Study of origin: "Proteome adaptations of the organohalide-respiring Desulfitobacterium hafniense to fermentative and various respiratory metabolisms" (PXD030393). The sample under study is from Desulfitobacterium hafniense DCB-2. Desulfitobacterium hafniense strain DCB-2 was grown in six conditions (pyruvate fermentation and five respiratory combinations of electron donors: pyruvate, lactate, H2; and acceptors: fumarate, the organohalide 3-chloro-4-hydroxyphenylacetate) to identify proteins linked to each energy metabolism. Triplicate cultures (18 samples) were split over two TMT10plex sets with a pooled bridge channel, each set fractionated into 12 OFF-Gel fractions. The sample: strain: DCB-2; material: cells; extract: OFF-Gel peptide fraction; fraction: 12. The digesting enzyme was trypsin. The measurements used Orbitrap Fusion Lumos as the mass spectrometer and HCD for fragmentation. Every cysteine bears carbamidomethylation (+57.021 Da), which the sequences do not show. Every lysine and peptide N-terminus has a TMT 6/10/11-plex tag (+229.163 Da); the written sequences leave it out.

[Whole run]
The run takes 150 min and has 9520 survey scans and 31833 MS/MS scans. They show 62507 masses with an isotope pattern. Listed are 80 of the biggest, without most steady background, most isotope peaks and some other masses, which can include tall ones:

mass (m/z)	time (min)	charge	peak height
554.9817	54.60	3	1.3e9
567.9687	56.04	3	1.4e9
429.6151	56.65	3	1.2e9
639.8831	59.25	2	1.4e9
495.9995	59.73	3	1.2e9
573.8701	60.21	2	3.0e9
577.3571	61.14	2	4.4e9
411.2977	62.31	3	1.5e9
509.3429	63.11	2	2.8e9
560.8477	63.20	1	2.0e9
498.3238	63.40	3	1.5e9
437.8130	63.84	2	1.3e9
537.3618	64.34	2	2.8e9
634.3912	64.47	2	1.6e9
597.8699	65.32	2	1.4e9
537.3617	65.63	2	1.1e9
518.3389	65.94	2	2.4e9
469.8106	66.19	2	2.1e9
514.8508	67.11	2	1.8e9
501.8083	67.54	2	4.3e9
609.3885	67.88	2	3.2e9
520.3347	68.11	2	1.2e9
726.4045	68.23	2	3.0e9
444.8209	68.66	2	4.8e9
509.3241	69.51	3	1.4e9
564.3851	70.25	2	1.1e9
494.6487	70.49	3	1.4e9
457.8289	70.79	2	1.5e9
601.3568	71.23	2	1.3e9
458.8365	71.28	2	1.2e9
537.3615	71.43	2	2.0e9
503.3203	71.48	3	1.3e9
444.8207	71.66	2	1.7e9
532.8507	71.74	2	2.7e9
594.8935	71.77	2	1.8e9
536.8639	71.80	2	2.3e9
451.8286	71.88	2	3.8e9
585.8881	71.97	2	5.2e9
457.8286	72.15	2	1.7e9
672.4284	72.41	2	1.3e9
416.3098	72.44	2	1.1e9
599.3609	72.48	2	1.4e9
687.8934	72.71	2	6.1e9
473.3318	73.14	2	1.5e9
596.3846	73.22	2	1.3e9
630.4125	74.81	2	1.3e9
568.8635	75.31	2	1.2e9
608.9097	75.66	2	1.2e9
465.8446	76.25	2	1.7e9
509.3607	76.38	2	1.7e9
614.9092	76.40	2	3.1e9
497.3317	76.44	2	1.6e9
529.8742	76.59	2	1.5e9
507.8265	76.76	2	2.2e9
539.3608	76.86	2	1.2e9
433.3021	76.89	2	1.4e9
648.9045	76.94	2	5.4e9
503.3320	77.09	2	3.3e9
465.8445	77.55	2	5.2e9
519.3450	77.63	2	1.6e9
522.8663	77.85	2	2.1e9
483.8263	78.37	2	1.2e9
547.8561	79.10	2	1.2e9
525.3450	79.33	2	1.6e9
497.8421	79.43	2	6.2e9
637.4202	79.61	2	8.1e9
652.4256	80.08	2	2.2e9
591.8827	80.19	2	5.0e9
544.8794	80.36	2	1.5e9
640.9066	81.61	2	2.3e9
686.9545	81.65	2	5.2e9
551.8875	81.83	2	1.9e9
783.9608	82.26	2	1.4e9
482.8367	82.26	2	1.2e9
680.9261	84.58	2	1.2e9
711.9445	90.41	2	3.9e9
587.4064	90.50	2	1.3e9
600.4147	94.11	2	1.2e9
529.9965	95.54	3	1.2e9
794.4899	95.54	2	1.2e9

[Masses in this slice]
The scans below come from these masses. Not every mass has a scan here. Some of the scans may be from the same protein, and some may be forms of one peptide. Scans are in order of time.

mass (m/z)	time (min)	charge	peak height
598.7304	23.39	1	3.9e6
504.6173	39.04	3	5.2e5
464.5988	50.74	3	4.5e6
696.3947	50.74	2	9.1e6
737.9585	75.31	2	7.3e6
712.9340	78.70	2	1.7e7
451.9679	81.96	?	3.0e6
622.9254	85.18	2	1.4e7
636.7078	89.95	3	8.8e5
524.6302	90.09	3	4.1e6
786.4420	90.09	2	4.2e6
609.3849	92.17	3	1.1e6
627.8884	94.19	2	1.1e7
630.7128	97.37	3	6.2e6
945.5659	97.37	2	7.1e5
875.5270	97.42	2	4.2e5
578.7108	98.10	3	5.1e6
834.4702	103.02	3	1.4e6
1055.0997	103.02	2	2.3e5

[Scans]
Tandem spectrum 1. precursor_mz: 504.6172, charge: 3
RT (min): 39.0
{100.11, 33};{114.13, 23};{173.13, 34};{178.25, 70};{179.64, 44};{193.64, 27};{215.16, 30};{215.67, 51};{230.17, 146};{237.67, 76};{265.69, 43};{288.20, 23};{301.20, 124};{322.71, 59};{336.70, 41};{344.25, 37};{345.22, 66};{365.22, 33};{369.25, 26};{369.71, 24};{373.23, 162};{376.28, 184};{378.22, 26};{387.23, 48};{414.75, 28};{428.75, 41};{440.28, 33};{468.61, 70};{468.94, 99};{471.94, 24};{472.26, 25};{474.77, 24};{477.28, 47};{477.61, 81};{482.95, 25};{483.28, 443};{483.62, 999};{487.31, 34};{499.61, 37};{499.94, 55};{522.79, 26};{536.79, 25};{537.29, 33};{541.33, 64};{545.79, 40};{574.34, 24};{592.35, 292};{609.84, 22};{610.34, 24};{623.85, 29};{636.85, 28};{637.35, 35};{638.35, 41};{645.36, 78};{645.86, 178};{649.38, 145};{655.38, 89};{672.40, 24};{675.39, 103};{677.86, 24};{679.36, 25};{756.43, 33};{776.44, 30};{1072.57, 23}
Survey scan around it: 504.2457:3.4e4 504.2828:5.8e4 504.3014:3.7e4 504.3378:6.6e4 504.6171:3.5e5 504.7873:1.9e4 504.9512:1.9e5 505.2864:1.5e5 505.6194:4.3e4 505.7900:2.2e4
Annotation:
  376.28 y1 +K
  592.35 y3 +SE
  193.64 b1 2+ +R
  672.40 b4 +ATN
  336.70 b4 2+
  387.23 b5 2+ +T
  487.31 y2-H2O
  574.34 y3-H2O
  675.39 y4-CH4SO
  776.44 y5-CH4SO
  440.28 b2-NH3
  541.33 b3-NH3
  655.38 b4-NH3
  756.43 b5-NH3
  378.22 b5-H2O 2+
  1072.57 b8-CH4SO
  483.28 prec-CH4SO 3+
  230.17 tag ion
Proposed sequence: RATNTM[Oxidation]SEK
Estimated confidence: confident
Protein: S-layer domain protein (Dhaf_0491, B8FU09)

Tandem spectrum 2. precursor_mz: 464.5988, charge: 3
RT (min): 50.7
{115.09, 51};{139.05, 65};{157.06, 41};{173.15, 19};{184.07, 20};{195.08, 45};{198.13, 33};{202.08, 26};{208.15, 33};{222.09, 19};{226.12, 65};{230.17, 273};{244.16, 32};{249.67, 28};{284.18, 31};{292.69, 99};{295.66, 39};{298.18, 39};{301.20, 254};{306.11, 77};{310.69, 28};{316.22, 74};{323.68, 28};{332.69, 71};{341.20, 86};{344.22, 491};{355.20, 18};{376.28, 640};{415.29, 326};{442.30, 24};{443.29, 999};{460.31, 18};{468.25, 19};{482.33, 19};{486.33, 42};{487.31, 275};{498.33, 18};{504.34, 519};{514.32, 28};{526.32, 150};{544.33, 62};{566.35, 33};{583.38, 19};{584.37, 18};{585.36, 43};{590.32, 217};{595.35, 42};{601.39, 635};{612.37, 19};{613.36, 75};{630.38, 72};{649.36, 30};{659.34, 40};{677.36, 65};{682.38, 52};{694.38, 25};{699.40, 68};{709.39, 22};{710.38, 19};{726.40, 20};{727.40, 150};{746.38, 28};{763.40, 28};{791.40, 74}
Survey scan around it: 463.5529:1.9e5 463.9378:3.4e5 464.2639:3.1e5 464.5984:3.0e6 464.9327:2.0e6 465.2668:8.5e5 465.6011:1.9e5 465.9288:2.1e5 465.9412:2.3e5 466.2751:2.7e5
Annotation:
  376.28 y1 +K
  504.34 y2 +Q
  601.39 y3 +P
  301.20 y3 2+
  344.22 b1 +N
  443.29 b2 +V
  590.32 b3 +M[Oxidation]
  677.36 b4 +S
  791.40 b5 +N
  486.33 y2-H2O
  487.31 y2-NH3
  244.16 y2-NH3 2+
  583.38 y3-H2O
  584.37 y3-NH3
  292.69 y3-NH3 2+
  526.32 b3-CH4SO
  613.36 b4-CH4SO
  659.34 b4-H2O
  727.40 b5-CH4SO
  316.22 a1
  415.29 a2
  649.36 a4
  763.40 a5
  184.07 int SN-H2O
  198.13 int PQ-CO
  202.08 int SN
  226.12 int PQ
  230.17 tag ion
Proposed sequence: NVM[Oxidation]SNPQK
Estimated confidence: confident
Protein: Uncharacterized protein (Dhaf_2923, B8FYM3)

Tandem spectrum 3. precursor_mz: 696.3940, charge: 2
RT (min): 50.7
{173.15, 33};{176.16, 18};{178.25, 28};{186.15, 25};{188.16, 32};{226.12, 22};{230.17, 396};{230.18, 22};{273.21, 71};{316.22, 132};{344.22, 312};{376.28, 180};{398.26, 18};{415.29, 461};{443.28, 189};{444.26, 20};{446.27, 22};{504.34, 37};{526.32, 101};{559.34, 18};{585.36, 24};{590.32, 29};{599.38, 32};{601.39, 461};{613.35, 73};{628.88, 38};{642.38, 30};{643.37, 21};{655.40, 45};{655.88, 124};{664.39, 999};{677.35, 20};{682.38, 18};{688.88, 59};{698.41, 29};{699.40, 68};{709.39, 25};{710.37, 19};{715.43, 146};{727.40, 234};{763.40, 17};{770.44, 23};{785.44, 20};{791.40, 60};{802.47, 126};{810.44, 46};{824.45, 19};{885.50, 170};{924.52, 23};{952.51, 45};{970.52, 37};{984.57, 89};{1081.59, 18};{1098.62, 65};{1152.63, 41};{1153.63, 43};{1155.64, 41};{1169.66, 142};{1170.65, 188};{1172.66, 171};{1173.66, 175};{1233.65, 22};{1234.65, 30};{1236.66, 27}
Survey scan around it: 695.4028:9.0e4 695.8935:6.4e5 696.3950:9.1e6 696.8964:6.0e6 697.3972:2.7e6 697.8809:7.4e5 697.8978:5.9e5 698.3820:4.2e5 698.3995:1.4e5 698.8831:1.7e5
The same neutral mass as scan 2, at another charge and at about the same time. Shared peaks include scan 2's b1, b2, b3, b4, b5, y1, y2 and y3.
Annotation:
  376.28 y1 +K
  504.34 y2 +Q
  601.39 y3 +P
  715.43 y4 +N
  802.47 y5 +S
  344.22 b1 +N
  443.28 b2 +V
  590.32 b3 +M[Oxidation]
  677.35 b4 +S
  791.40 b5 +N
  698.41 y4-NH3
  785.44 y5-NH3
  885.50 y6-CH4SO
  984.57 y7-CH4SO
  526.32 b3-CH4SO
  613.35 b4-CH4SO
  727.40 b5-CH4SO
  824.45 b6-CH4SO
  952.51 b7-CH4SO
  316.22 a1
  415.29 a2
  763.40 a5
  664.39 prec-CH4SO 2+
  230.17 tag ion
Proposed sequence: NVM[Oxidation]SNPQK
Estimated confidence: confident
Protein: Uncharacterized protein (Dhaf_2923, B8FYM3)

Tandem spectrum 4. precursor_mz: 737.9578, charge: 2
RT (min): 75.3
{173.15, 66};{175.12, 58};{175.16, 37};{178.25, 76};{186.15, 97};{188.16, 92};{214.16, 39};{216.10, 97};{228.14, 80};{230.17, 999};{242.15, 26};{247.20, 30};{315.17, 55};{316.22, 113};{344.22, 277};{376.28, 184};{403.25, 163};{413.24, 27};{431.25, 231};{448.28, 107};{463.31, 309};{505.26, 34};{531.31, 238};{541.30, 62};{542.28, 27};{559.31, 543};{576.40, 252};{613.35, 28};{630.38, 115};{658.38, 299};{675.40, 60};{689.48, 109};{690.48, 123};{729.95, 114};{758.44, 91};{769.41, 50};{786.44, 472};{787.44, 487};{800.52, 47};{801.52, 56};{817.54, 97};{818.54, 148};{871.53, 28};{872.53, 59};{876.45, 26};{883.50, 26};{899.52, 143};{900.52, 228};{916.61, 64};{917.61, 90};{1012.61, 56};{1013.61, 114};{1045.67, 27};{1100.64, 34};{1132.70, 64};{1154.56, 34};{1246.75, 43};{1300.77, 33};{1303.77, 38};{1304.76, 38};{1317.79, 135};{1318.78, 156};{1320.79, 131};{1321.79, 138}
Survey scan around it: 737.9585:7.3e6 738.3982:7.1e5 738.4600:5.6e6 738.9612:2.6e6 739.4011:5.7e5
Annotation:
  376.28 y1 +K
  463.31 y2 +S
  576.40 y3 +L
  689.48 y4 +I
  817.54 y5 +Q
  916.61 y6 +V
  344.22 b1 +N
  431.25 b2 +S
  559.31 b3 +Q
  658.38 b4 +V
  786.44 b5 +Q
  899.52 b6 +I
  1012.61 b7 +L
  800.52 y5-NH3
  413.24 b2-H2O
  541.30 b3-H2O
  542.28 b3-NH3
  769.41 b5-NH3
  316.22 a1
  403.25 a2
  531.31 a3
  630.38 a4
  758.44 a5
  871.53 a6
  214.16 int QI-CO
  216.10 int SQ
  228.14 int QV
  242.15 int QI
  315.17 int SQV
  230.17 tag ion
Proposed sequence: NSQVQILSK
Estimated confidence: confident
Protein: Diguanylate cyclase and metal dependent phosphohydrolase (Dhaf_4565, B8FWR8)

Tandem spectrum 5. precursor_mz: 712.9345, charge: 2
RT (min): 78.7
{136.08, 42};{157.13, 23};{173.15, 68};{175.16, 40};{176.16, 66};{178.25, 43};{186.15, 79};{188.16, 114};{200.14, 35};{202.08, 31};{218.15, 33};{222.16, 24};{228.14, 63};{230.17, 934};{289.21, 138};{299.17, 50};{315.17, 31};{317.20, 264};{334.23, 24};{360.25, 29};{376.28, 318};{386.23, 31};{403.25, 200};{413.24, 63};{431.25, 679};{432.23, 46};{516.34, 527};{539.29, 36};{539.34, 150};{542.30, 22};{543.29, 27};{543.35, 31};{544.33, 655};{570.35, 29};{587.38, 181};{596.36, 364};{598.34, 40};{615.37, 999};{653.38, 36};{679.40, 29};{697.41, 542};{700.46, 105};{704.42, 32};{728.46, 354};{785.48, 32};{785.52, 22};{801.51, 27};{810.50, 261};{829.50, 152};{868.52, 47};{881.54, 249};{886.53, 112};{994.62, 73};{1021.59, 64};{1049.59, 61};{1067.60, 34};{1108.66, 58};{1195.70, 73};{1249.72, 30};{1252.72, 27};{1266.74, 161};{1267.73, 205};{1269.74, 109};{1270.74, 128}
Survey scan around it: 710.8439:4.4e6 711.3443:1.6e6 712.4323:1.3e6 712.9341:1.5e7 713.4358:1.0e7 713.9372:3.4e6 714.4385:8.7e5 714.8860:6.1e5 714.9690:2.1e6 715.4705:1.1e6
Annotation:
  376.28 y1 +K
  539.34 y2 +Y
  596.36 y3 +G
  697.41 y4 +T
  810.50 y5 +I
  881.54 y6 +A
  994.62 y7 +L
  1108.66 y8 +N
  317.20 b1 +S
  431.25 b2 +N
  544.33 b3 +L
  615.37 b4 +A
  728.46 b5 +I
  829.50 b6 +T
  886.53 b7 +G
  1049.59 b8 +Y
  679.40 y4-H2O
  413.24 b2-H2O
  598.34 b4-NH3
  868.52 b7-H2O
  289.21 a1
  403.25 a2
  516.34 a3
  587.38 a4
  700.46 a5
  801.51 a6
  1021.59 a8
  704.42 prec-NH3 2+
  200.14 int NL-CO
  228.14 int NL
  299.17 int NLA
  136.08 imm Y
  230.17 tag ion
Proposed sequence: SNLAITGYK
Estimated confidence: confident
Protein: S-layer domain protein (Dhaf_0491, B8FU09)

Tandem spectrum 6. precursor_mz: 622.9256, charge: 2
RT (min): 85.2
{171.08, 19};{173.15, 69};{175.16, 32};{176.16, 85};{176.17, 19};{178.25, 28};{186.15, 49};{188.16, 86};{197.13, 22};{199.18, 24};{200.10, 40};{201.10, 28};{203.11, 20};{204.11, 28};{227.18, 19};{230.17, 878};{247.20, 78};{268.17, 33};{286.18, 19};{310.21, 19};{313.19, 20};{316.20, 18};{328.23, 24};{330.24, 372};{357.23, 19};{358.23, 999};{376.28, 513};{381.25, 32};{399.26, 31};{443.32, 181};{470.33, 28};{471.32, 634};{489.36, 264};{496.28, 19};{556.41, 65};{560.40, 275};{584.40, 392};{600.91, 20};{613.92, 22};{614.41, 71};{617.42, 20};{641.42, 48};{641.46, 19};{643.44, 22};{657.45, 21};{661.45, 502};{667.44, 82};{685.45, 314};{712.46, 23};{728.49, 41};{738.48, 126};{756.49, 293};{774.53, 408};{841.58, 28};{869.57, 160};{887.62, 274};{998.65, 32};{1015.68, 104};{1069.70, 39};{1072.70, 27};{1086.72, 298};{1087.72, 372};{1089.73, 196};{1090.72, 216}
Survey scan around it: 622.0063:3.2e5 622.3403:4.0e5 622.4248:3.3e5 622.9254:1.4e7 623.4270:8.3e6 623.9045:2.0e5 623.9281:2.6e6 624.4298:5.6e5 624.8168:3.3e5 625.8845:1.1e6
Annotation:
  376.28 y1 +K
  489.36 y2 +I
  560.40 y3 +A
  661.45 y4 +T
  774.53 y5 +I
  887.62 y6 +I
  358.23 b1 +Q
  471.32 b2 +I
  584.40 b3 +I
  685.45 b4 +T
  756.49 b5 +A
  869.57 b6 +I
  643.44 y4-H2O
  667.44 b4-H2O
  738.48 b5-H2O
  330.24 a1
  443.32 a2
  556.41 a3
  657.45 a4
  728.49 a5
  841.58 a6
  613.92 prec-H2O 2+
  614.41 prec-NH3 2+
  199.18 int II-CO
  227.18 int II
  268.17 int ITA-H2O
  286.18 int ITA
  310.21 int IIT-H2O
  328.23 int IIT
  399.26 int IITA
  230.17 tag ion
Proposed sequence: QIITAIK
Estimated confidence: confident
Protein: RNA polymerase, sigma-24 subunit, ECF subfamily (Dhaf_0402, B8G1U6)

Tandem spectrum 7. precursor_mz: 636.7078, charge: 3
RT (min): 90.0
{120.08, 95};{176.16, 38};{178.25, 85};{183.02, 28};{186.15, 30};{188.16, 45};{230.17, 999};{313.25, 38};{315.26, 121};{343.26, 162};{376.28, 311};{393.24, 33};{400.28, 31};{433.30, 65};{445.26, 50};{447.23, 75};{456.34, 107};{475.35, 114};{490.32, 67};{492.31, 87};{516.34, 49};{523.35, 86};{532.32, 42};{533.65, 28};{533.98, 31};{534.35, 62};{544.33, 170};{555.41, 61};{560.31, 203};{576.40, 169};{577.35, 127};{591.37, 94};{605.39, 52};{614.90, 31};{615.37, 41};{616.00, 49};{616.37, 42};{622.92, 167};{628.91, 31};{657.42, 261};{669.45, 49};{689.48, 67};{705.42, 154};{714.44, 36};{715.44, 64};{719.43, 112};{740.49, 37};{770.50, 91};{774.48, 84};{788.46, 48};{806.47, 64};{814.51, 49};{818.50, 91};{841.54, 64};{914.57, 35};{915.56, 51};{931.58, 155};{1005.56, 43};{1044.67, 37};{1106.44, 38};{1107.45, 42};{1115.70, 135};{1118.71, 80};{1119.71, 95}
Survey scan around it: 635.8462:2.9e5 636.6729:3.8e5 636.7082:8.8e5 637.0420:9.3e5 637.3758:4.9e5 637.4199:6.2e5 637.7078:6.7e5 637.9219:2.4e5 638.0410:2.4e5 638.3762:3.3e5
Annotation:
  376.28 y1 +K
  490.32 y2 +N
  577.35 y3 +S
  705.42 y4 +Q
  445.26 b3 +AGS
  544.33 b4 +V
  657.42 b5 +I
  770.50 b6 +L
  841.54 b7 +A
  516.34 a4
  120.08 imm F
  230.17 tag ion
Proposed sequence: AGSVILATGGFQSNK
Estimated confidence: confident
Protein: Fumarate reductase/succinate dehydrogenase flavoprotein domain protein (Dhaf_0232, B8G0N1)
Looks chimeric with: ILVNATGK, 2+, precursor 637.42. Ions: y2 433.30, b2 456.34, y3 534.35, b3 555.41, y4 605.39, b4 669.45, y5 719.43, b5 740.49, y6 818.50, y7 931.58

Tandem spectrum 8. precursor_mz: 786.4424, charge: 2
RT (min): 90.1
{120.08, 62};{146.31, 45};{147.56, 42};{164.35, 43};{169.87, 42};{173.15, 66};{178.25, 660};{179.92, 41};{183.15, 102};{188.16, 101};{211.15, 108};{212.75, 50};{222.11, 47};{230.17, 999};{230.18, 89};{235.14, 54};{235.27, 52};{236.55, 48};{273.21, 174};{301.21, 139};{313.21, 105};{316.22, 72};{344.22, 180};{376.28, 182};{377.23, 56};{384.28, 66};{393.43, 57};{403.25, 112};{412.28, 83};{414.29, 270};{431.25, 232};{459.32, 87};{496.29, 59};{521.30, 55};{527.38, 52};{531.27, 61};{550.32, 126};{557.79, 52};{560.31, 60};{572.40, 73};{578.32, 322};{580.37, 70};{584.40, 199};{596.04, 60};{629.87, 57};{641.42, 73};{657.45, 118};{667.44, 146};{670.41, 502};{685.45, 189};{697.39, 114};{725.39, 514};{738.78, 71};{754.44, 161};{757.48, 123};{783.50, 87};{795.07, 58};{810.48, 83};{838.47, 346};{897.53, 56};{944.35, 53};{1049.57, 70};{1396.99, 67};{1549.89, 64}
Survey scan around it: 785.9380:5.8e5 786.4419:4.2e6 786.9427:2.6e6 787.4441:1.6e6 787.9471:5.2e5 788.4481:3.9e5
Annotation:
  376.28 y1 +K
  344.22 b1 +N
  431.25 b2 +S
  578.32 b3 +F
  725.39 b4 +F
  838.47 b5 +L
  1049.57 b7 +PN
  459.32 y2-CH4SO
  670.41 y4-CH4SO
  783.50 y5-CH4SO
  560.31 b3-H2O
  316.22 a1
  403.25 a2
  550.32 a3
  697.39 a4
  810.48 a5
  754.44 prec-CH4SO 2+
  120.08 imm F
  230.17 tag ion
Proposed sequence: NSFFLPNM[Oxidation]K
Estimated confidence: confident
Protein: S-layer domain protein (Dhaf_0491, B8FU09)

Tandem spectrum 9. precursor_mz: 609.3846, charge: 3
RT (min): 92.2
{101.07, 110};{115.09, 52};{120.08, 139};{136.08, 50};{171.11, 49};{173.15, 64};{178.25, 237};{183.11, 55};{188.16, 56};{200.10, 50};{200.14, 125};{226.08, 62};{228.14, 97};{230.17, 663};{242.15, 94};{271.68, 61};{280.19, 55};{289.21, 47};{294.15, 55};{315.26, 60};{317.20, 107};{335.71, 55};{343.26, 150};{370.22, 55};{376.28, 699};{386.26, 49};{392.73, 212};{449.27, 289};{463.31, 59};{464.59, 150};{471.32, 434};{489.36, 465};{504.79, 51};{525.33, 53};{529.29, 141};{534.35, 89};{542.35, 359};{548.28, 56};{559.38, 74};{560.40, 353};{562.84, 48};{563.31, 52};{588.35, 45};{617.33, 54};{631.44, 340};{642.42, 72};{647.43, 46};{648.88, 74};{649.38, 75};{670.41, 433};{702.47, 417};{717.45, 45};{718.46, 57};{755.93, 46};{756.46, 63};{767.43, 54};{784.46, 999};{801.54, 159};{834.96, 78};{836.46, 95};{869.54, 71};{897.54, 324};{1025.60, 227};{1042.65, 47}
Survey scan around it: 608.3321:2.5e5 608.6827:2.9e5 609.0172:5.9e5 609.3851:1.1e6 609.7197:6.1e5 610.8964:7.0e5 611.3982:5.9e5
Annotation:
  376.28 y1 +K
  489.36 y2 +I
  560.40 y3 +A
  631.44 y4 +A
  702.47 y5 +A
  801.54 y6 +V
  343.26 b1 +L
  471.32 b2 +Q
  542.35 b3 +A
  670.41 b4 +Q
  784.46 b5 +N
  897.54 b6 +L
  1025.60 b7 +Q
  525.33 b3-NH3
  767.43 b5-NH3
  315.26 a1
  642.42 a4
  756.46 a5
  869.54 a6
  171.11 int VA
  200.10 int QA
  200.14 int NL-CO
  228.14 int NL
  242.15 int LQ
  101.07 imm Q
  230.17 tag ion
Proposed sequence: LQAQNLQVAAAIK
Estimated confidence: confident
Protein: Flagellin (Dhaf_4167, B8FTT3)

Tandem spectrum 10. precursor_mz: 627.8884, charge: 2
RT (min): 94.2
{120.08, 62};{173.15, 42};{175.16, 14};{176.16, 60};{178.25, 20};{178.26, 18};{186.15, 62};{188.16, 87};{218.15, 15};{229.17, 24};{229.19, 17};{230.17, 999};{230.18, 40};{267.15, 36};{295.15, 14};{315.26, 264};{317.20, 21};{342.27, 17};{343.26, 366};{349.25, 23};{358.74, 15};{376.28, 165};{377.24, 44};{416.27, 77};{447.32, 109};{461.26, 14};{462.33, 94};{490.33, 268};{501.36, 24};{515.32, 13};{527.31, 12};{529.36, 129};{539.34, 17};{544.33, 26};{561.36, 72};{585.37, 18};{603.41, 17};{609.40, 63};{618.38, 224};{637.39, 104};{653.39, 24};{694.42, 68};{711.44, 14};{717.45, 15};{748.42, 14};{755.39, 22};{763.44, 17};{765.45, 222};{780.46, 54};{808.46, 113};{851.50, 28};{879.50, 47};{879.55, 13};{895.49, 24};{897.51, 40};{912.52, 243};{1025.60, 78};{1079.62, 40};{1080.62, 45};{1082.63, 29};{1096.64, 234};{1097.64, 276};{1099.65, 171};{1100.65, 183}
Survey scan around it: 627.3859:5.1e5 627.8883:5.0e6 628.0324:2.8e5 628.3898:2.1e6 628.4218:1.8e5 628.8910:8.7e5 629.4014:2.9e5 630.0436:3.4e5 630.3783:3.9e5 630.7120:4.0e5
Annotation:
  376.28 y1 +K
  447.32 y2 +A
  561.36 y3 +N
  618.38 y4 +G
  765.45 y5 +F
  912.52 y6 +F
  343.26 b1 +L
  490.33 b2 +F
  637.39 b3 +F
  694.42 b4 +G
  808.46 b5 +N
  879.50 b6 +A
  544.33 y3-NH3
  748.42 y5-NH3
  895.49 y6-NH3
  315.26 a1
  462.33 a2
  609.40 a3
  780.46 a5
  851.50 a6
  267.15 int FF-CO
  295.15 int FF
  120.08 imm F
  230.17 tag ion
Proposed sequence: LFFGNAK
Estimated confidence: confident
Protein: Uncharacterized protein (Dhaf_4181, B8FTU7)

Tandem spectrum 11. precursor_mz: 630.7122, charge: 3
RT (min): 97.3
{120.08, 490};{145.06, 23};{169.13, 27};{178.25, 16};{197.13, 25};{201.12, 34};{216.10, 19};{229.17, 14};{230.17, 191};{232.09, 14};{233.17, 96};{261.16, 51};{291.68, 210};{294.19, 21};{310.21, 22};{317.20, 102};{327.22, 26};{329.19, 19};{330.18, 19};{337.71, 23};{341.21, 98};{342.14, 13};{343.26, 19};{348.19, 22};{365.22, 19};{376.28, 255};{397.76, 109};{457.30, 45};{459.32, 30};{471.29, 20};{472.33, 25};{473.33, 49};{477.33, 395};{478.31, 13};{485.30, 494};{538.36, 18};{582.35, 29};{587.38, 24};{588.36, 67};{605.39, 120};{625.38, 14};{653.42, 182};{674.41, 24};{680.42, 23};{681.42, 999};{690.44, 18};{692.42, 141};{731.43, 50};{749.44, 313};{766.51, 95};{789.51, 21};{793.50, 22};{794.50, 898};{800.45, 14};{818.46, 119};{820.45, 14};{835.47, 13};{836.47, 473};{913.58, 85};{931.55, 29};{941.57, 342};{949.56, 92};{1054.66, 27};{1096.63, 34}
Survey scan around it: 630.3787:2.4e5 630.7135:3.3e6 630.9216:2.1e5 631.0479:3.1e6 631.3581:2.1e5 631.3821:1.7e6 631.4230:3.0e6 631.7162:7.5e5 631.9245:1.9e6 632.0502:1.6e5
Annotation:
  376.28 y1 +K
  477.33 y2 +T
  605.39 y3 +Q
  692.42 y4 +S
  749.44 y5 +G
  836.47 y6 +S
  949.56 y7 +I
  1096.63 y8 +F
  317.20 b1 +S
  485.30 b3 +PA
  582.35 b4 +P
  681.42 b5 +V
  794.50 b6 +L
  941.57 b7 +F
  1054.66 b8 +I
  459.32 y2-H2O
  587.38 y3-H2O
  588.36 y3-NH3
  294.19 y3-H2O 2+
  674.41 y4-H2O
  337.71 y4-H2O 2+
  731.43 y5-H2O
  818.46 y6-H2O
  931.55 y7-H2O
  457.30 a3
  653.42 a5
  766.51 a6
  913.58 a7
  145.06 int SG
  169.13 int PV-CO
  197.13 int PV
  201.12 int IS
  216.10 int SQ
  232.09 int SGS
  233.17 int LF-CO
  261.16 int LF
  310.21 int PVL
  330.18 int FIS-H2O
  348.19 int FIS
  365.22 int PAPV
  478.31 int PAPVL
  625.38 int PAPVLF
  120.08 imm F
  230.17 tag ion
Proposed sequence: SPAPVLFISGSQTK
Estimated confidence: confident
Protein: S-layer domain protein (Dhaf_0491, B8FU09)

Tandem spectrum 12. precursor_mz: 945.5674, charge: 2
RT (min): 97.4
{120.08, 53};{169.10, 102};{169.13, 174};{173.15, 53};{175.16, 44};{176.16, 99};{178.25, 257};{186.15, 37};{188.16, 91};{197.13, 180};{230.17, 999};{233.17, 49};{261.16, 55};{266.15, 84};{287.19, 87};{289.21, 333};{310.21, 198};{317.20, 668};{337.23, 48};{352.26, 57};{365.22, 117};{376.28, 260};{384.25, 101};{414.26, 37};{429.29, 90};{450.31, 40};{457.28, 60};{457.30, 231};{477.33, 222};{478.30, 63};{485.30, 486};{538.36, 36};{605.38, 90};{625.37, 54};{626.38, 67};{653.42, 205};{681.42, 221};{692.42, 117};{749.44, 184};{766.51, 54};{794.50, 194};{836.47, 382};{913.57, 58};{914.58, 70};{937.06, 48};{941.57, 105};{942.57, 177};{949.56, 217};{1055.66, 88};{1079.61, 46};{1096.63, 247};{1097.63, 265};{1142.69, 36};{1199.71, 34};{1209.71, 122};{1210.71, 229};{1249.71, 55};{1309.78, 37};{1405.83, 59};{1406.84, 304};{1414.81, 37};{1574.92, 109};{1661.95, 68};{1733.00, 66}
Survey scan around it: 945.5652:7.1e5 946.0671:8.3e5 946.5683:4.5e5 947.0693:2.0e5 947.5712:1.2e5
Same neutral mass as scan 11, at another charge and at about the same time. The peaks in common include that scan's y1, y2, y3, y4, y5, y6, y7 and y8.
Annotation:
  376.28 y1 +K
  477.33 y2 +T
  605.38 y3 +Q
  692.42 y4 +S
  749.44 y5 +G
  836.47 y6 +S
  949.56 y7 +I
  1096.63 y8 +F
  1209.71 y9 +L
  1405.83 y11 +PV
  317.20 b1 +S
  414.26 b2 +P
  485.30 b3 +A
  681.42 b5 +PV
  794.50 b6 +L
  941.57 b7 +F
  289.21 a1
  457.30 a3
  653.42 a5
  766.51 a6
  913.57 a7
  937.06 prec-NH3 2+
  169.10 int PA
  169.13 int PV-CO
  197.13 int PV
  233.17 int LF-CO
  261.16 int LF
  266.15 int PAP
  310.21 int PVL
  365.22 int PAPV
  457.28 int PVLF
  478.30 int PAPVL
  625.37 int PAPVLF
  120.08 imm F
  230.17 tag ion
  1097.63 y8 isotope
Proposed sequence: SPAPVLFISGSQTK
Estimated confidence: confident
Protein: S-layer domain protein (Dhaf_0491, B8FU09)

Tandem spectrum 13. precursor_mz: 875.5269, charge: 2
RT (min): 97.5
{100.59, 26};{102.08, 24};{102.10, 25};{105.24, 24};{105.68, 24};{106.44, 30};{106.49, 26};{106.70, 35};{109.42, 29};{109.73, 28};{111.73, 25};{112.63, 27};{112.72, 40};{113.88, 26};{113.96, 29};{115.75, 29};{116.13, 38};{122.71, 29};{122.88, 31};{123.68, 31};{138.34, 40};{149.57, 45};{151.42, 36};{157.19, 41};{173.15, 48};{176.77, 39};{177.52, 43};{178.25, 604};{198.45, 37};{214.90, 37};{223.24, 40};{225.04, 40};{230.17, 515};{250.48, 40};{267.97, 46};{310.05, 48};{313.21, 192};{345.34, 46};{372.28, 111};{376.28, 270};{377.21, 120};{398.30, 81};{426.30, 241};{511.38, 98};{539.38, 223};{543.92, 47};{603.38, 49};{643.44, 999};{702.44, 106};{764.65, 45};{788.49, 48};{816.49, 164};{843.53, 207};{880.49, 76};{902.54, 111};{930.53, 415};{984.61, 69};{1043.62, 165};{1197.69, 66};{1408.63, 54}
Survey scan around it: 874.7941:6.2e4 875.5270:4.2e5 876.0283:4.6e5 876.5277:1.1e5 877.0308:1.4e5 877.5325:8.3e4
Annotation:
  376.28 y1 +K
  643.44 y4 +PGL
  984.61 y7 +NNI
  377.21 b1 +M[Oxidation]
  603.38 b3 +II
  880.49 b5 +YN
  426.30 b2-CH4SO
  539.38 b3-CH4SO
  702.44 b4-CH4SO
  816.49 b5-CH4SO
  930.53 b6-CH4SO
  1043.62 b7-CH4SO
  1197.69 b9-CH4SO
  843.53 prec-CH4SO 2+
  230.17 tag ion
Proposed sequence: M[Oxidation]IIYNNIPGLK
Estimated confidence: possible
Protein: Flagellin (Dhaf_4167, B8FTT3), if the peptide is right

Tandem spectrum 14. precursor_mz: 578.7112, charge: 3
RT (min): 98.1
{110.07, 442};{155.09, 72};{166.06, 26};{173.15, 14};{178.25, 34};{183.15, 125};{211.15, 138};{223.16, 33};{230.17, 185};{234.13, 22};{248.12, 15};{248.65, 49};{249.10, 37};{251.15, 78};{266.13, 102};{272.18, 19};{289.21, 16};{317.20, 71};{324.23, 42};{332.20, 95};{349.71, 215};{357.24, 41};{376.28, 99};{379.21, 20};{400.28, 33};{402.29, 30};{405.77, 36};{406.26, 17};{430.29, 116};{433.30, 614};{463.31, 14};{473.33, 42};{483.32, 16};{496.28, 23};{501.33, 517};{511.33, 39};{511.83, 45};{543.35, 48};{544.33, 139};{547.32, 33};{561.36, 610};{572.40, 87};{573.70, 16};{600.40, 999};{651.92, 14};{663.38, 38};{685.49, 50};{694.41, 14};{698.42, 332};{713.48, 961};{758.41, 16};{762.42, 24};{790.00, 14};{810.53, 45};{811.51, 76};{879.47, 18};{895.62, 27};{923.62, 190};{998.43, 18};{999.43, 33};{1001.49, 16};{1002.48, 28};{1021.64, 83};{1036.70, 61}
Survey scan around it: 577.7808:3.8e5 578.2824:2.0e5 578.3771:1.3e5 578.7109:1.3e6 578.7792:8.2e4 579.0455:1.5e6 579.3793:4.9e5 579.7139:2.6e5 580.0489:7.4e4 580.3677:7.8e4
Annotation:
  376.28 y1 +K
  433.30 y2 +G
  561.36 y3 +Q
  698.42 y4 +H
  349.71 y4 2+
  811.51 y5 +L
  406.26 y5 2+
  1021.64 y7 +PL
  511.33 y7 2+
  317.20 b1 +S
  430.29 b2 +L
  501.33 b3 +A
  600.40 b4 +V
  713.48 b5 +I
  810.53 b6 +P
  923.62 b7 +L
  1036.70 b8 +L
  543.35 y3-H2O
  544.33 y3-NH3
  483.32 b3-H2O
  289.21 a1
  402.29 a2
  473.33 a3
  572.40 a4
  685.49 a5
  895.62 a7
  183.15 int IP-CO
  211.15 int IP
  223.16 int LH-CO
  251.15 int LH
  266.13 int HQ
  324.23 int IPL
  379.21 int LHQ
  110.07 imm H
  230.17 tag ion
  511.83 y7 2+ isotope
Proposed sequence: SLAVIPLLHQGK
Estimated confidence: confident
Protein: Diguanylate cyclase and metal dependent phosphohydrolase (Dhaf_4565, B8FWR8)

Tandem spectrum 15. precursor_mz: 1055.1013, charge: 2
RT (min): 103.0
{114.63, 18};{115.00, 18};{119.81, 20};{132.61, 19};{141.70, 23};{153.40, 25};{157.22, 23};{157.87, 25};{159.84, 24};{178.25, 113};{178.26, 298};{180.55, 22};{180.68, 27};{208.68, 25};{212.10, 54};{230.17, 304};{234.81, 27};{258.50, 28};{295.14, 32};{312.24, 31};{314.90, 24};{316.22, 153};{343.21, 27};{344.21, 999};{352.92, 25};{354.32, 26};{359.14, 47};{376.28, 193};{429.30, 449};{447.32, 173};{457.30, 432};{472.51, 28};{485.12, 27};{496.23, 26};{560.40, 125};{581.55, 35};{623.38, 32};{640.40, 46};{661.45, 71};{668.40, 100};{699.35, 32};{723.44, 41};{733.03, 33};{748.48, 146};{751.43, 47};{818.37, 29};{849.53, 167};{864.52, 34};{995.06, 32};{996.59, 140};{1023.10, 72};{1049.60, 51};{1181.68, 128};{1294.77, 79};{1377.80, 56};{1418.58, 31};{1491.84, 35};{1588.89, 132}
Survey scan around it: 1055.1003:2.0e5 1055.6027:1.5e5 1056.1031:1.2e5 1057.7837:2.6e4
Annotation:
  376.28 y1 +K
  447.32 y2 +A
  560.40 y3 +L
  661.45 y4 +T
  748.48 y5 +S
  849.53 y6 +T
  996.59 y7 +F
  1181.68 y9 +GQ
  1294.77 y10 +L
  344.21 b1 +N
  457.30 b2 +I
  668.40 b4 +PN
  1377.80 y11-CH4SO
  1491.84 y12-CH4SO
  1588.89 y13-CH4SO
  751.43 b5-CH4SO
  864.52 b6-CH4SO
  1049.60 b8-CH4SO
  316.22 a1
  429.30 a2
  640.40 a4
  1023.10 prec-CH4SO 2+
  212.10 int PN
  359.14 int PNM[Oxidation]
  230.17 tag ion
Proposed sequence: NIPNM[Oxidation]LGQFTSTLAK
Estimated confidence: confident
Protein: D-3-phosphoglycerate dehydrogenase (Dhaf_4578, B8FWT1)

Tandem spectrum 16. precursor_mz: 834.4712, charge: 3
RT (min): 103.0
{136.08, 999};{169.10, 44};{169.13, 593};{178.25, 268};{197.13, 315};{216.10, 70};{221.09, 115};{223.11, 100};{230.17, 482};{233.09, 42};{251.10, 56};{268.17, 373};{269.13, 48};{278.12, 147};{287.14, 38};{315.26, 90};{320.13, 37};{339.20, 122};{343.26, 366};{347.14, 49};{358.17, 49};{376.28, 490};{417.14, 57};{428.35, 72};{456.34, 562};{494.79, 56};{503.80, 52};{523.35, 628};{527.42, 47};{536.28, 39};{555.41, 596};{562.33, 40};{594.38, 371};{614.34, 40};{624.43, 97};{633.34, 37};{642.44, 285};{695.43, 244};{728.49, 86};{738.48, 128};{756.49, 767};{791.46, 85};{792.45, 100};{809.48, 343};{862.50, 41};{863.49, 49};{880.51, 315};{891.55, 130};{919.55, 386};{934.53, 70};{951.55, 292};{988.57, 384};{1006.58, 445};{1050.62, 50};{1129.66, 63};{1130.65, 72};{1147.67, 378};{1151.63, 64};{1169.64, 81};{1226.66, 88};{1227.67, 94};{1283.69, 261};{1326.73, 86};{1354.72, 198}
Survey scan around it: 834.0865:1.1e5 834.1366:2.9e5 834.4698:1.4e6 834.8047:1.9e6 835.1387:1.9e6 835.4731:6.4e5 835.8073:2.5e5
Annotation:
  376.28 y1 +K
  523.35 y2 +F
  594.38 y3 +A
  695.43 y4 +T
  809.48 y5 +N
  880.51 y6 +A
  951.55 y7 +A
  1050.62 y8 +V
  1147.67 y9 +P
  343.26 b1 +L
  456.34 b2 +I
  555.41 b3 +V
  642.44 b4 +S
  756.49 b5 +N
  919.55 b6 +Y
  1006.58 b7 +S
  1169.64 b8 +Y
  1226.66 b9 +G
  1283.69 b10 +G
  1354.72 b11 +A
  791.46 y5-H2O
  792.45 y5-NH3
  862.50 y6-H2O
  863.49 y6-NH3
  934.53 y7-NH3
  1129.66 y9-H2O
  1130.65 y9-NH3
  624.43 b4-H2O
  738.48 b5-H2O
  988.57 b7-H2O
  1151.63 b8-H2O
  315.26 a1
  428.35 a2
  527.42 a3
  728.49 a5
  891.55 a6
  1326.73 a11
  169.10 int AP
  169.13 int PV-CO
  197.13 int PV
  216.10 int NT
  221.09 int YG
  223.11 int YS-CO
  233.09 int YS-H2O
  251.10 int YS
  268.17 int APV
  269.13 int ANT-H2O
  278.12 int NY
  287.14 int ANT
  339.20 int APVA
  358.17 int AANT
  136.08 imm Y
  230.17 tag ion
  1227.67 b9 isotope
Proposed sequence: LIVSNYSYGGAPVAANTAFK
Estimated confidence: confident
Protein: S-layer domain protein (Dhaf_0491, B8FU09)

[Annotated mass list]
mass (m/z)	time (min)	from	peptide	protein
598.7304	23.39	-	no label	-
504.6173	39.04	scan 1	RATNTM[Oxidation]SEK	S-layer domain protein (B8FU09)
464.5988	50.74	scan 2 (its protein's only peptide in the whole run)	NVM[Oxidation]SNPQK	Uncharacterized protein (B8FYM3) (rests on one peptide)
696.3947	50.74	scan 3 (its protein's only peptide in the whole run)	NVM[Oxidation]SNPQK	Uncharacterized protein (B8FYM3) (rests on one peptide)
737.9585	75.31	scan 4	NSQVQILSK	Diguanylate cyclase and metal dependent phosphohydrolase (B8FWR8)
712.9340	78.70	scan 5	SNLAITGYK	S-layer domain protein (B8FU09)
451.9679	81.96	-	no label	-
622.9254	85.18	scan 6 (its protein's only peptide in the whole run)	QIITAIK	RNA polymerase, sigma-24 subunit, ECF subfamily (B8G1U6) (rests on one peptide)
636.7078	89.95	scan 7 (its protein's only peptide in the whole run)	AGSVILATGGFQSNK	Fumarate reductase/succinate dehydrogenase flavoprotein domain protein (B8G0N1) (rests on one peptide)
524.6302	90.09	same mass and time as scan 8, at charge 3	NSFFLPNM[Oxidation]K	S-layer domain protein (B8FU09)
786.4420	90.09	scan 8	NSFFLPNM[Oxidation]K	S-layer domain protein (B8FU09)
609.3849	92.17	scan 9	LQAQNLQVAAAIK	Flagellin (B8FTT3)
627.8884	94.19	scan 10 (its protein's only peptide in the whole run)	LFFGNAK	Uncharacterized protein (B8FTU7) (rests on one peptide)
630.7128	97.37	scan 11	SPAPVLFISGSQTK	S-layer domain protein (B8FU09)
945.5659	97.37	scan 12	SPAPVLFISGSQTK	S-layer domain protein (B8FU09)
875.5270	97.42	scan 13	M[Oxidation]IIYNNIPGLK (uncertain)	Flagellin (B8FTT3), if the peptide is right
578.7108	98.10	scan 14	SLAVIPLLHQGK	Diguanylate cyclase and metal dependent phosphohydrolase (B8FWR8)
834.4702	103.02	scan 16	LIVSNYSYGGAPVAANTAFK	S-layer domain protein (B8FU09)
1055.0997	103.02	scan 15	NIPNM[Oxidation]LGQFTSTLAK	D-3-phosphoglycerate dehydrogenase (B8FWT1)

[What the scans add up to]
- Scans 1, 5, 8, 11, 12 and 16: 5 peptides of S-layer domain protein (Dhaf_0491, B8FU09). These scans cover residues 40-48, 347-355, 410-423, 538-557 and 643-651 of its 857 residues.
- Scans 4 and 14: 2 peptides of Diguanylate cyclase and metal dependent phosphohydrolase (Dhaf_4565, B8FWR8). These scans cover residues 138-149 and 655-663 of its 833 residues.